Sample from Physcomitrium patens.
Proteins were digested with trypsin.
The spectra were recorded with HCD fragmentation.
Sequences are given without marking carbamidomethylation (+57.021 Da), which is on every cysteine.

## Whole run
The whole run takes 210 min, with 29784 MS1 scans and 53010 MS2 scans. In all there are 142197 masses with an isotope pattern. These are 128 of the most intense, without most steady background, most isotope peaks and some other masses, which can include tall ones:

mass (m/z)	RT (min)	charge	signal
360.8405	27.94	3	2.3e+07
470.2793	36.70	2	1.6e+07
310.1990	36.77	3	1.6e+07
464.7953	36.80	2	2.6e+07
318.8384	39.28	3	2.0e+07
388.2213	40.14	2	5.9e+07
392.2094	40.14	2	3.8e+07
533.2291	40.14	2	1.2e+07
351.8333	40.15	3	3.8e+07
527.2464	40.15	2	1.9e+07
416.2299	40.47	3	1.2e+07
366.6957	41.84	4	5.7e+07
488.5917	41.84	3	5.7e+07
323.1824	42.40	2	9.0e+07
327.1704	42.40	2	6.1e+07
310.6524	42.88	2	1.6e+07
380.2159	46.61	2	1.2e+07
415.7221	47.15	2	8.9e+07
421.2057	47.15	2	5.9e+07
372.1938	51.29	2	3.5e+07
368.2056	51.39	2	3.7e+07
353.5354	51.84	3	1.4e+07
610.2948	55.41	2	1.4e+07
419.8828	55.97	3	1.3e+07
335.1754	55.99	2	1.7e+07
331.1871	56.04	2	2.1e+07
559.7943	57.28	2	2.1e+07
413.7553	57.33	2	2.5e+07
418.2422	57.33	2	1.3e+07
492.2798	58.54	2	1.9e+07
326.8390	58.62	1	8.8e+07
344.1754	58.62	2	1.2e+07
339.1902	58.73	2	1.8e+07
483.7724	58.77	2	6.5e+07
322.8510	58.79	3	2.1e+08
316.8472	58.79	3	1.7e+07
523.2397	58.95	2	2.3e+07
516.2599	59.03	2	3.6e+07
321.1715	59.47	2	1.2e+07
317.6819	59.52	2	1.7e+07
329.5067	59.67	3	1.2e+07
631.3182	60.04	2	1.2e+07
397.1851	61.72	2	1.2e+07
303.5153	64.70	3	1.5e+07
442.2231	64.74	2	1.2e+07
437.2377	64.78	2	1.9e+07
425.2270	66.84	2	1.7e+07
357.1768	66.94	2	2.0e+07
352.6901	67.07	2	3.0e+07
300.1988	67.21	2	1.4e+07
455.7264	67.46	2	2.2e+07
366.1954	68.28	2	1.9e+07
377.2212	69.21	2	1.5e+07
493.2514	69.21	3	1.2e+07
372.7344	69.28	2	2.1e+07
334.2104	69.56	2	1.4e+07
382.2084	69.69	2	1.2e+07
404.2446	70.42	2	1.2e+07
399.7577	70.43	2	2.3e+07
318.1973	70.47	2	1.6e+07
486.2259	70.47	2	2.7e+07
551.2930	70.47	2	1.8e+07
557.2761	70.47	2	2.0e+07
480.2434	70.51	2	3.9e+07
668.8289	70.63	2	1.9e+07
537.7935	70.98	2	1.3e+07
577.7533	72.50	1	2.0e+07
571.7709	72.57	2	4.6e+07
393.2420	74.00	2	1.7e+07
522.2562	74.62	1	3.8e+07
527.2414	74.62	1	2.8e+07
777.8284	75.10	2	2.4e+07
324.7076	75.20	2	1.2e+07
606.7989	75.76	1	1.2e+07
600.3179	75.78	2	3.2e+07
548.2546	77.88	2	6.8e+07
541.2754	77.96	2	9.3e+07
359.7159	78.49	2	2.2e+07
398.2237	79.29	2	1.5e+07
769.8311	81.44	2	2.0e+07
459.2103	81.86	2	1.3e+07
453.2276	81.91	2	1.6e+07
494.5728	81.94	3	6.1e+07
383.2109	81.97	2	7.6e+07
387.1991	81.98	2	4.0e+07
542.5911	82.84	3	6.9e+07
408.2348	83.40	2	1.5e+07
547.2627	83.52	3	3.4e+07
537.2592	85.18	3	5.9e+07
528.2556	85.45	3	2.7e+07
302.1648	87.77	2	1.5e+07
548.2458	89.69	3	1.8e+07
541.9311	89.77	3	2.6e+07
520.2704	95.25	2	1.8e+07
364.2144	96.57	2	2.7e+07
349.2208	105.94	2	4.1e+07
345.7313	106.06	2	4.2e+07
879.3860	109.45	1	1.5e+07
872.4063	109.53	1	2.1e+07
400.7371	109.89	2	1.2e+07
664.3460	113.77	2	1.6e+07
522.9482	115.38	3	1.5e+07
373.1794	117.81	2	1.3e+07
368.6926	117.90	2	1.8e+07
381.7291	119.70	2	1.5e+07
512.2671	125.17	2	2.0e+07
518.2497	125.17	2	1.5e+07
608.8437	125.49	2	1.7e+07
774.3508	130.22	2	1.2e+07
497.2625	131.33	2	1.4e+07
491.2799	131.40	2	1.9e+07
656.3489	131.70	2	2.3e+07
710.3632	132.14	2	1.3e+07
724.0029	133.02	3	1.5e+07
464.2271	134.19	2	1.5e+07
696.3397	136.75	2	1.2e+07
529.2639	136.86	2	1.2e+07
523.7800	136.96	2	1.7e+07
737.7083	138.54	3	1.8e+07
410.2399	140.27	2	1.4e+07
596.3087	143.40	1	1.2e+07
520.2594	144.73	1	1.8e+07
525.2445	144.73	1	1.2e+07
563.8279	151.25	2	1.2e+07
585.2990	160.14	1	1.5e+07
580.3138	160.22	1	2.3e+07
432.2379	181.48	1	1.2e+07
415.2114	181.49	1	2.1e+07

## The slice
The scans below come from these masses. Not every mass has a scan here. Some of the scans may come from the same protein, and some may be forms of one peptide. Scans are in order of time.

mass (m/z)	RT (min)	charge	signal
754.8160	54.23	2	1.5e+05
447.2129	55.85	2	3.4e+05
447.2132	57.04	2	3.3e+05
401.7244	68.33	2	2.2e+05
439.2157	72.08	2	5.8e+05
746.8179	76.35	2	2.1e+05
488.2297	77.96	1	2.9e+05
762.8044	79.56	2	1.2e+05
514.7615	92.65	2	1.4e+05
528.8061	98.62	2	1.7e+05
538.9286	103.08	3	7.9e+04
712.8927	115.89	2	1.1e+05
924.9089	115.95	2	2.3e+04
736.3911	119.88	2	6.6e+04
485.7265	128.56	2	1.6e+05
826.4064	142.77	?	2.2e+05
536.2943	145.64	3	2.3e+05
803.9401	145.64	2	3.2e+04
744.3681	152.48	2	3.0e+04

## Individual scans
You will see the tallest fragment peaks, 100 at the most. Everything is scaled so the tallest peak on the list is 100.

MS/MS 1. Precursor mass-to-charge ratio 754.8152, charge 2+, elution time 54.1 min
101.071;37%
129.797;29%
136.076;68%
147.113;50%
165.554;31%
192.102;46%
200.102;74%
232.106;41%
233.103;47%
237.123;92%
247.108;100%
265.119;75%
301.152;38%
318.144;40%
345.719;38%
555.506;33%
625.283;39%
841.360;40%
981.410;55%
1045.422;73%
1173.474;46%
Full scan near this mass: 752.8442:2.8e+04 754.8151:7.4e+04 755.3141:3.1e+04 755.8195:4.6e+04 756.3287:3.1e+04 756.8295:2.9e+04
Proposed peptide: YTAQGM(ox)SEEDAYK
Chance of being right: 99%
Protein: Ketol-acid reductoisomerase, chloroplastic (LOC112296085, A9TQQ1)
Labelled peaks: b2-H2O 247.108, a2 237.123, b2 265.119, internal-AQ 200.102, y9 1045.422, immonium Y 136.076, y1 147.113, y10 1173.474, y7 841.360, b3-H2O 318.144, y5 625.283, internal-TAQ 301.152, immonium Q 101.071

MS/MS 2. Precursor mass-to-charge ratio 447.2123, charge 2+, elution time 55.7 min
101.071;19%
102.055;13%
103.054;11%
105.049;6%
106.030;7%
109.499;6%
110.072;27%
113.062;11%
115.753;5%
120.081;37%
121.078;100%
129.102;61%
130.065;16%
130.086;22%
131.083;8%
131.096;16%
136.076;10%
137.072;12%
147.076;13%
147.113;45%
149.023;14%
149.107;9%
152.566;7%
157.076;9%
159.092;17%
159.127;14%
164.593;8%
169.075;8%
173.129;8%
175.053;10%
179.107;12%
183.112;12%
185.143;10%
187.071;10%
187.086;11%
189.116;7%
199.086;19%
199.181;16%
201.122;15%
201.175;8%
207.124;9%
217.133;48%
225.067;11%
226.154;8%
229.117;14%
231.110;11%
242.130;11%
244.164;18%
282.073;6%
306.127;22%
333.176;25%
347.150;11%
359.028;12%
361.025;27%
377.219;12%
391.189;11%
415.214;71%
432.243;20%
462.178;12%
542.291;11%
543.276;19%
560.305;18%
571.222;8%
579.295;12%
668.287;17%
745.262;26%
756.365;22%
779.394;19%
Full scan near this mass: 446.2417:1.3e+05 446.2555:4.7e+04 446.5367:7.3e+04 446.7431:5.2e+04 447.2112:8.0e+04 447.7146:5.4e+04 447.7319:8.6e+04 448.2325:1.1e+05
Proposed peptide: M(ox)WQVGEK
Chance of being right: 95%
Protein: Ketol-acid reductoisomerase, chloroplastic (LOC112296085, A9TQQ1)
Labelled peaks: y4-NH3 415.214, y1-H2O 129.102, y1 147.113, y3 333.176, y1-NH3 130.086, a2 306.127, y4 432.243, y5-NH3 543.276, immonium Q 101.071, y5 560.305, immonium W 159.092, immonium E 102.055, b3 462.178, y5-H2O 542.291

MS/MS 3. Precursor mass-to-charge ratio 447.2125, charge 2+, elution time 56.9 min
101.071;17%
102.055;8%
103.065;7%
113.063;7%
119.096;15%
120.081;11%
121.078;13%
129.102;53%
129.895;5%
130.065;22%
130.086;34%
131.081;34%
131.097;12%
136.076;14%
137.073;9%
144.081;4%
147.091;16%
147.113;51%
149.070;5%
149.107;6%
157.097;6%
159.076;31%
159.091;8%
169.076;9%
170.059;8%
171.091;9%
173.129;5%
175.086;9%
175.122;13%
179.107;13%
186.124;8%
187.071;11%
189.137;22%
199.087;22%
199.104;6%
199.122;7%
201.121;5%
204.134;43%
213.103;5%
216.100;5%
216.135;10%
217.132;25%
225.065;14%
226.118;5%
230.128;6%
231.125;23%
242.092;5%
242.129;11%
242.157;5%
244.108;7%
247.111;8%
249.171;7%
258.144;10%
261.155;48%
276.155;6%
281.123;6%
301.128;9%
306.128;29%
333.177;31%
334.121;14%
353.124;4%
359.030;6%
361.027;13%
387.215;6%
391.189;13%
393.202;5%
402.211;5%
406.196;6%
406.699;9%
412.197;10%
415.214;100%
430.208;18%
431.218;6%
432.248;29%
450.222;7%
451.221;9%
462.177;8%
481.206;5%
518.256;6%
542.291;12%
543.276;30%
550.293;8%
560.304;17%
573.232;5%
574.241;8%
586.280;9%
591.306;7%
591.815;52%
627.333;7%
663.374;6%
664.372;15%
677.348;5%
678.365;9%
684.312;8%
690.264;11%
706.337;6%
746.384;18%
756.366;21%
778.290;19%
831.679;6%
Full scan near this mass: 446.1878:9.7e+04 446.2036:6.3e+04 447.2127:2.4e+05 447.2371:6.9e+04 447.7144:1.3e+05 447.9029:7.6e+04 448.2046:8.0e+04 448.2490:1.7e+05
The same precursor as scan 2. Shared peaks include scan 2's b3, y1, y3, y4 and y5.
Proposed peptide: M(ox)WQVGEK
Chance of being right: 99%
Protein: Ketol-acid reductoisomerase, chloroplastic (LOC112296085, A9TQQ1)
Labelled peaks: y4-NH3 415.214, y1-H2O 129.102, y1 147.113, y1-NH3 130.086, y3 333.177, y5-NH3 543.276, a2 306.128, y4 432.248, y6 746.384, immonium Q 101.071, y5 560.304, b2 334.121, y5-H2O 542.291, y2-H2O 258.144, b3 462.177, immonium W 159.091, immonium E 102.055, y2 276.155

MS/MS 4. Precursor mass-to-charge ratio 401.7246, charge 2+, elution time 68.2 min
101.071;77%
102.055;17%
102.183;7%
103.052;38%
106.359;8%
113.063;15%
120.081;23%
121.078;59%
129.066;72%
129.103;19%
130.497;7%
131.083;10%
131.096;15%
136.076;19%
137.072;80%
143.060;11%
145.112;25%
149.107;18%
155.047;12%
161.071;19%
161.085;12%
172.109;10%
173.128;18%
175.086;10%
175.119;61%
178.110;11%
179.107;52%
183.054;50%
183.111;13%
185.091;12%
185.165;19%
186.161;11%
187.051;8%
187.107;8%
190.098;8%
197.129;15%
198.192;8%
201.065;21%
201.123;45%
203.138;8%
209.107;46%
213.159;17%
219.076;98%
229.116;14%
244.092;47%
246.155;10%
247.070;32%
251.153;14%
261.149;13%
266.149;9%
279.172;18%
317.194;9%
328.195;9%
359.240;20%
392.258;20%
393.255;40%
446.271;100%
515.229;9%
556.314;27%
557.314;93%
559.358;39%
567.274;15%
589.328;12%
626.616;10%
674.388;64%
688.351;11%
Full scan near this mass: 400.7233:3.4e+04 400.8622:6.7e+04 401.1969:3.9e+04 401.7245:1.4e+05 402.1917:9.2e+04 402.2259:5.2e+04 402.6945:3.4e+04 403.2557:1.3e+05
Proposed peptide: GADLSLAR
Chance of being right: 99%
Protein: Pentapeptide repeat-containing protein (LOC112288217, A0A2K1JU91)
Labelled peaks: y4 446.271, a2 101.071, b2 129.066, y6 674.388, y1 175.119, b3 244.092, y5 559.358, y3 359.240, y2 246.155

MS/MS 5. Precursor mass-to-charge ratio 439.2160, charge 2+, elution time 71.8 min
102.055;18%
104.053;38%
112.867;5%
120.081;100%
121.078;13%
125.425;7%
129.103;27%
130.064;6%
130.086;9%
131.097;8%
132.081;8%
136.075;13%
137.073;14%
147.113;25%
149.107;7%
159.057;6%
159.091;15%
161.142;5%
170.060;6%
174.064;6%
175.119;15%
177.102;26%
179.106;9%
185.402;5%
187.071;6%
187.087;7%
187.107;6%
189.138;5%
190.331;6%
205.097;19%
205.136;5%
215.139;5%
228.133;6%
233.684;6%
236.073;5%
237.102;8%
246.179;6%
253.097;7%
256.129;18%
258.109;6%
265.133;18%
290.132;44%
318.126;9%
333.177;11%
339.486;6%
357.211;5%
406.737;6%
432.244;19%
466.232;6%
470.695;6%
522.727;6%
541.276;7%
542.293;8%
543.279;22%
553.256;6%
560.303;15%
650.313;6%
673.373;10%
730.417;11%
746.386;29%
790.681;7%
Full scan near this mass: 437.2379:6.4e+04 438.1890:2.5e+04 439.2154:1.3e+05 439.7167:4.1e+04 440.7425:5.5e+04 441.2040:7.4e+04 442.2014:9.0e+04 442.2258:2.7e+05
Relative to scan 2, this peptide measures about 15.99 Da lighter. Recurring here: scan 2's y1, y3, y4 and y5.
Proposed peptide: MWQVGEK
Chance of being right: 98%
Protein: Ketol-acid reductoisomerase, chloroplastic (LOC112296085, A9TQQ1)
Labelled peaks: a2 290.132, immonium M 104.053, y6 746.386, y1-H2O 129.103, y1 147.113, y5-NH3 543.279, y4 432.244, immonium E 102.055, y5 560.303, immonium W 159.091, y3 333.177, b2 318.126, y1-NH3 130.086, y5-H2O 542.293

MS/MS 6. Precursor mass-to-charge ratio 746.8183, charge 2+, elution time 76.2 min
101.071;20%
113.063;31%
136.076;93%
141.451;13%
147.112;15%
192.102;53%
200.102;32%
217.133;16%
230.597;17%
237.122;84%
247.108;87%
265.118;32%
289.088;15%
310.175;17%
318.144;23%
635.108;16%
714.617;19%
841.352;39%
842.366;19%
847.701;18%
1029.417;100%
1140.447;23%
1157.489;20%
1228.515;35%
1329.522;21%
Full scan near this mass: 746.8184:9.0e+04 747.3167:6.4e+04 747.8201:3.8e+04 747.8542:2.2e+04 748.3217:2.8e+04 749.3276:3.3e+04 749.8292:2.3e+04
Against scan 1, this peptide measures about 15.99 Da lighter. Shared peaks include scan 1's b2, y1 and y7. Moved by the same mass: that scan's y9 to 1029.417, y10 to 1157.489.
Proposed peptide: YTAQGMSEEDAYK
Chance of being right: 99%
Protein: Ketol-acid reductoisomerase, chloroplastic (LOC112296085, A9TQQ1)
Labelled peaks: y9 1029.417, immonium Y 136.076, b2-H2O 247.108, a2 237.122, y7 841.352, y11 1228.515, b2 265.118, internal-AQ 200.102, b3-H2O 318.144, y10-NH3 1140.447, y10 1157.489, immonium Q 101.071, y2 310.175, y1 147.112

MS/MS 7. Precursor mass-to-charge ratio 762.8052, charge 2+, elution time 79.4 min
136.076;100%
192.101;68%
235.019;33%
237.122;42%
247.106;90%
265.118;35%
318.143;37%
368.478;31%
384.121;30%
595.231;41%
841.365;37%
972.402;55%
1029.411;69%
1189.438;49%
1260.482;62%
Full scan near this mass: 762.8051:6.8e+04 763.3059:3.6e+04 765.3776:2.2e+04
Proposed peptide: YTACGMSEEDAYK
Chance of being right: 90%
Protein: a variant or close relative of Ketol-acid reductoisomerase, chloroplastic (LOC112296085, A9TQQ1)
Labelled peaks: immonium Y 136.076, b2-H2O 247.106, y9 1029.411, y11 1260.482, y8 972.402, y10 1189.438, a2 237.122, y10^2+ 595.231, y7 841.365, b3-H2O 318.143, b2 265.118

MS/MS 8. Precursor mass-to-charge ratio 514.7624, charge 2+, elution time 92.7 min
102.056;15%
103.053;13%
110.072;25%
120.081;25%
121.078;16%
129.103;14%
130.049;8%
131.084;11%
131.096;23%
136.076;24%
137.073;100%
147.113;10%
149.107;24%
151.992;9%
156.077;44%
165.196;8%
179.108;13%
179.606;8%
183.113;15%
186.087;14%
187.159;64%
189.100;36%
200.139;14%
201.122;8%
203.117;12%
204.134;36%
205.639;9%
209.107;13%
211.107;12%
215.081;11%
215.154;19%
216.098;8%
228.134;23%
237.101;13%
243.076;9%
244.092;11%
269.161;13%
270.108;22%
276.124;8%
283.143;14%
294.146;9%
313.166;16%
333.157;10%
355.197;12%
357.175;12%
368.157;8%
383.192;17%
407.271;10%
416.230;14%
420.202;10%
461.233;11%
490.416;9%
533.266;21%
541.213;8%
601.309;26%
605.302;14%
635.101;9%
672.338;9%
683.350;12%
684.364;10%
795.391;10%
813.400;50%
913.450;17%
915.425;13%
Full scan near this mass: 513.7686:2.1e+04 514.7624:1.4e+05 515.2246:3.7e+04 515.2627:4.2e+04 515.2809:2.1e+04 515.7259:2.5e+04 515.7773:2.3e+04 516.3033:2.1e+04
Proposed peptide: INEAGQFLH
Chance of being right: 99%
Protein: Zeta-carotene desaturase (LOC112294714, A0A2K1J337)
Labelled peaks: y1 156.077, y5 601.309, immonium F 120.081, immonium H 110.072, b2 228.134, immonium E 102.056, y3 416.230, a2 200.139, y2 269.161, y8 915.425, b3 357.175, b2-NH3 211.107, internal-GQF 333.157, y6 672.338

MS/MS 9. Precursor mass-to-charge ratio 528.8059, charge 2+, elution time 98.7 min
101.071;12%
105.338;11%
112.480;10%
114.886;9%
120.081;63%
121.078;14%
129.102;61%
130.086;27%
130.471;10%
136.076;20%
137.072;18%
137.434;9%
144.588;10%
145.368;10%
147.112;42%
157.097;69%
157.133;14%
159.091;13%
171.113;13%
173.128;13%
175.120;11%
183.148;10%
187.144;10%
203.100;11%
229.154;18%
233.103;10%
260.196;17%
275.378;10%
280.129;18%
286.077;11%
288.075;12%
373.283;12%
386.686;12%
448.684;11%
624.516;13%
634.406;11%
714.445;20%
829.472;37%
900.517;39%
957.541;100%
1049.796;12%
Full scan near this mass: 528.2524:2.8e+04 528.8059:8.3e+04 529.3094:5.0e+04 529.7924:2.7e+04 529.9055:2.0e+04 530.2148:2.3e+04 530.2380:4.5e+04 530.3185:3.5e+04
Proposed peptide: VGADNNLLLK
Chance of being right: 99%
Protein: Zeta-carotene desaturase (LOC112294714, A0A2K1J337)
Labelled peaks: y9 957.541, b2 157.097, a2 129.102, y1 147.112, y8 900.517, y7 829.472, y1-NH3 130.086, y6 714.445, y2 260.196, y3 373.283

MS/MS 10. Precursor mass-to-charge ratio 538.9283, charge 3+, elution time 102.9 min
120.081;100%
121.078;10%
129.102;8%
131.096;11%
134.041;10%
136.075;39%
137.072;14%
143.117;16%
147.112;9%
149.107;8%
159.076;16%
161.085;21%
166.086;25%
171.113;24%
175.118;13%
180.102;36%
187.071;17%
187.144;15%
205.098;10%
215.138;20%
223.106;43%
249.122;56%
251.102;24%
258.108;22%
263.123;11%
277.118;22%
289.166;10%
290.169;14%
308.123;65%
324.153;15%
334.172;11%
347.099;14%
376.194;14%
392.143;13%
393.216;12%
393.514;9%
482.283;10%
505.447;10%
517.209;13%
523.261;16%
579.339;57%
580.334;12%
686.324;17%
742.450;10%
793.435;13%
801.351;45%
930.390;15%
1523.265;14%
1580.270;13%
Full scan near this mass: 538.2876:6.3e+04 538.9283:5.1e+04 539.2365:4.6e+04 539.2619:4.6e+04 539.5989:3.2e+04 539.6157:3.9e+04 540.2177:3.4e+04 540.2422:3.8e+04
Proposed peptide: ADAYVAACDVPGIHR
Chance of being right: 90%
Protein: Zeta-carotene desaturase (LOC112294714, A0A2K1J337)
Labelled peaks: y5 579.339, immonium Y 136.075, b3 258.108, b2 187.071, a2 159.076, y5^2+ 290.169, y1 175.118, y7 793.435, y4 482.283

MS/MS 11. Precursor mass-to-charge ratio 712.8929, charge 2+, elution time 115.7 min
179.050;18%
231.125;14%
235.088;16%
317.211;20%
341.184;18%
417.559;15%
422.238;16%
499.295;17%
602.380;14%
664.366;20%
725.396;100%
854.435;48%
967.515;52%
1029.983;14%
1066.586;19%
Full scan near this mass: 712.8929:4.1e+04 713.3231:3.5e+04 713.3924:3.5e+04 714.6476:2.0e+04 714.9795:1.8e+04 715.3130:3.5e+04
Proposed peptide: LGSTVLEPEAPGVR
Chance of being right: 90%
Protein: signal peptidase I (LOC112275513, A0A2K1IJE7)
Labelled peaks: y7 725.396, y9 967.515, y8 854.435, y10 1066.586, b4-H2O 341.184, y5 499.295

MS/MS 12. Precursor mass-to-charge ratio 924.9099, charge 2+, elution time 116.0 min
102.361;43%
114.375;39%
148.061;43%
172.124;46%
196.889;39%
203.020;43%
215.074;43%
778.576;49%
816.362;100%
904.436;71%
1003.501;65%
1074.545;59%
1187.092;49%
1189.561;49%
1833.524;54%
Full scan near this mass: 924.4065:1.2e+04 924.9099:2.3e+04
Proposed peptide: ESPSEEDAVDAEEAELK as its M+1 isotope
Chance of being right: 90%
Protein: signal peptidase I (LOC112275513, A0A2K1IJE7)
Labelled peaks: y15^2+ 816.362, y8 904.436, y9 1003.501, y10 1074.545, y11 1189.561

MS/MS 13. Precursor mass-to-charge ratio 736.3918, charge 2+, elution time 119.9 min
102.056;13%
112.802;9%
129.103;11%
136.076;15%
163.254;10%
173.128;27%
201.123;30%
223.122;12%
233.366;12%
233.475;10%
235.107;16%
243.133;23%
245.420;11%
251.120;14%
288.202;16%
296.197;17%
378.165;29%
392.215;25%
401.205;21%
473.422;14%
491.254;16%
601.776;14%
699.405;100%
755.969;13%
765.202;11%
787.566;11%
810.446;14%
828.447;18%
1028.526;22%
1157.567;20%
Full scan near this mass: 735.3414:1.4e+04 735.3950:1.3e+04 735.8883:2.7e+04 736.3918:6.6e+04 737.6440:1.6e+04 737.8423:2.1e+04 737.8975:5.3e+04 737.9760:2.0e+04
Proposed peptide: ISLEAEEPPITSGK as its M+1 isotope
Chance of being right: 90%
Protein: Xylose isomerase (LOC112283952, A0A7I4FSL7)
Labelled peaks: y7 699.405, b2 201.123, a2 173.128, y4 392.215, internal-LE 243.133, y10 1028.526, internal-SLEA 401.205, y11 1157.567, y8 828.447, b3-H2O 296.197, immonium E 102.056, y1-H2O 129.103

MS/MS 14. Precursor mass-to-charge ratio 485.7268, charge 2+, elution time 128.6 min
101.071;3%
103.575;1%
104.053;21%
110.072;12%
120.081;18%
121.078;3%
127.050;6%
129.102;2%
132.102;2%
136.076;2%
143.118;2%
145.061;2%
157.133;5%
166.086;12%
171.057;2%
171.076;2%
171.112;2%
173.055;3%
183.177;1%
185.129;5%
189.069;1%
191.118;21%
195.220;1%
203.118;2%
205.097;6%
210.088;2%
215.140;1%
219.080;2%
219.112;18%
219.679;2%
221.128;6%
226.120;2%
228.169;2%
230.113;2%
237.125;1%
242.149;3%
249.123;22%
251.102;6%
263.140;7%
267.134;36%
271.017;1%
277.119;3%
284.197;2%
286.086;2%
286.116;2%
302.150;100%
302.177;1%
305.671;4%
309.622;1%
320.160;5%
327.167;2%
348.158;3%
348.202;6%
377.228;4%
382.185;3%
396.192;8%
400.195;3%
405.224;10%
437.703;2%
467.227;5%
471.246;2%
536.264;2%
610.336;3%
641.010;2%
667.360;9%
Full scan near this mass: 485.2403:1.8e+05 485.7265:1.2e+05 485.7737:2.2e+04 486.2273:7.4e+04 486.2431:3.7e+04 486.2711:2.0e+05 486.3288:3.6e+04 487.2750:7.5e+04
Proposed peptide: GDMGPLHPF
Chance of being right: 80%
Protein: Ketol-acid reductoisomerase, chloroplastic (LOC112296085, A9TQQ1), if the peptide is right
Labelled peaks: immonium M 104.053, immonium F 120.081, y1 166.086, immonium H 110.072, internal-GPLH 405.224, y6 667.360, y2 263.140, internal-PLH 348.202, y5^2+ 305.671, y5 610.336, y3-H2O 382.185, b2 173.055, y3 400.195, b3-H2O 286.086, a2 145.061

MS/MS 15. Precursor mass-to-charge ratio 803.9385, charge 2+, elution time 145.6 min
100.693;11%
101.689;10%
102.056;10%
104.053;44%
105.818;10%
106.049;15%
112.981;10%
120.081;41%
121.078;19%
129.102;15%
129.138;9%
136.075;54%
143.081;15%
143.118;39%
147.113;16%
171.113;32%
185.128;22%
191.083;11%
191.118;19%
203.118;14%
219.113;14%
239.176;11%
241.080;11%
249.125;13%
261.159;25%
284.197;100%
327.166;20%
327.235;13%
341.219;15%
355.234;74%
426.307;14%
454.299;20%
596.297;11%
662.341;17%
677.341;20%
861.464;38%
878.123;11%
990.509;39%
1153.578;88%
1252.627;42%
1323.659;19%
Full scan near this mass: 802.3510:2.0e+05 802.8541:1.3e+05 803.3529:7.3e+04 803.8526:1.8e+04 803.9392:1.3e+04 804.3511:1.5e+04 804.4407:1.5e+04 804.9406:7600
Proposed peptide: GILAVYEALSEEGKK
Chance of being right: 99%
Protein: Ketol-acid reductoisomerase, chloroplastic (LOC112296085, A9TQQ1)
Labelled peaks: b3 284.197, y10 1153.578, b4 355.234, immonium Y 136.075, y11 1252.627, y9 990.509, a2 143.118, y8 861.464, b2 171.113, internal-LA 185.128, b5 454.299, y6 677.341, y12 1323.659, y12^2+ 662.341, y1 147.113, y1-H2O 129.102, a5 426.307, a4 327.235, immonium E 102.056

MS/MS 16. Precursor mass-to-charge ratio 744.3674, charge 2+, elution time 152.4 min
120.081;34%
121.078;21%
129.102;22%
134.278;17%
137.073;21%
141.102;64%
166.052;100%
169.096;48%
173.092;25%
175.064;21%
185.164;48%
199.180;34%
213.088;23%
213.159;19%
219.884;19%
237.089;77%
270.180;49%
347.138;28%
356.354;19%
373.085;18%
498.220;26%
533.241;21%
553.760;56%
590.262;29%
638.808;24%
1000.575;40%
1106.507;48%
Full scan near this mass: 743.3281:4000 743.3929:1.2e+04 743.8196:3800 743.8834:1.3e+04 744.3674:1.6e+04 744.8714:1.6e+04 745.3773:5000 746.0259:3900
Proposed peptide: IGVIGWGSQGPAQAM(ox)
Chance of being right: 90%
Protein: Ketol-acid reductoisomerase, chloroplastic (LOC112296085, A9TQQ1)
Labelled peaks: y1 166.052, y2 237.089, b3 270.180, y6 590.262, y3-H2O 347.138, y2-CH4SO 173.092, y5 533.241

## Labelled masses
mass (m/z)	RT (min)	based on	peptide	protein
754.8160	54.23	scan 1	YTAQGM(ox)SEEDAYK	Ketol-acid reductoisomerase, chloroplastic (A9TQQ1)
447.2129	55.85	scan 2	M(ox)WQVGEK	Ketol-acid reductoisomerase, chloroplastic (A9TQQ1)
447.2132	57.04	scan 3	M(ox)WQVGEK	Ketol-acid reductoisomerase, chloroplastic (A9TQQ1)
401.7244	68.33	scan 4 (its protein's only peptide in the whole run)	GADLSLAR	Pentapeptide repeat-containing protein (A0A2K1JU91) (rests on one peptide)
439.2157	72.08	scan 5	MWQVGEK	Ketol-acid reductoisomerase, chloroplastic (A9TQQ1)
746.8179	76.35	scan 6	YTAQGMSEEDAYK	Ketol-acid reductoisomerase, chloroplastic (A9TQQ1)
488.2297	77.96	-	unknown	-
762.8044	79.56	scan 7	YTACGMSEEDAYK	a variant or close relative of Ketol-acid reductoisomerase, chloroplastic (A9TQQ1)
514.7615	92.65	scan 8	INEAGQFLH	Zeta-carotene desaturase (A0A2K1J337)
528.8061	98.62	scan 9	VGADNNLLLK	Zeta-carotene desaturase (A0A2K1J337)
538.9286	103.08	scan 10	ADAYVAACDVPGIHR	Zeta-carotene desaturase (A0A2K1J337)
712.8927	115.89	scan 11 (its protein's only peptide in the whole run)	LGSTVLEPEAPGVR	signal peptidase I (A0A2K1IJE7) (rests on one peptide)
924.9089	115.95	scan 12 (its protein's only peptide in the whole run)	ESPSEEDAVDAEEAELK as its M+1 isotope	signal peptidase I (A0A2K1IJE7) (rests on one peptide)
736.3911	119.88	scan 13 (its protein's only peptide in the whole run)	ISLEAEEPPITSGK as its M+1 isotope	Xylose isomerase (A0A7I4FSL7) (rests on one peptide)
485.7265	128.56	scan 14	GDMGPLHPF (uncertain)	Ketol-acid reductoisomerase, chloroplastic (A9TQQ1), if the peptide is right
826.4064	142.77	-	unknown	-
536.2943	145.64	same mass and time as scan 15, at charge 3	GILAVYEALSEEGKK	Ketol-acid reductoisomerase, chloroplastic (A9TQQ1)
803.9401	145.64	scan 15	GILAVYEALSEEGKK	Ketol-acid reductoisomerase, chloroplastic (A9TQQ1)
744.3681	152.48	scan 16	IGVIGWGSQGPAQAM(ox)	Ketol-acid reductoisomerase, chloroplastic (A9TQQ1)

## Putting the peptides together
- Scans 1, 2, 3, 5, 6, 7, 15 and 16: 5 peptides of Ketol-acid reductoisomerase, chloroplastic (LOC112296085, A9TQQ1) or of its close relatives. Scan 14 may belong here too.
- Scans 8, 9 and 10: 3 peptides of Zeta-carotene desaturase (LOC112294714, A0A2K1J337). These scans cover residues 156-165, 359-373 and 559-567 of its 588 residues.
- Scans 11 and 12: 2 peptides of signal peptidase I (LOC112275513, A0A2K1IJE7). These scans cover residues 92-108 and 286-299 of its 316 residues.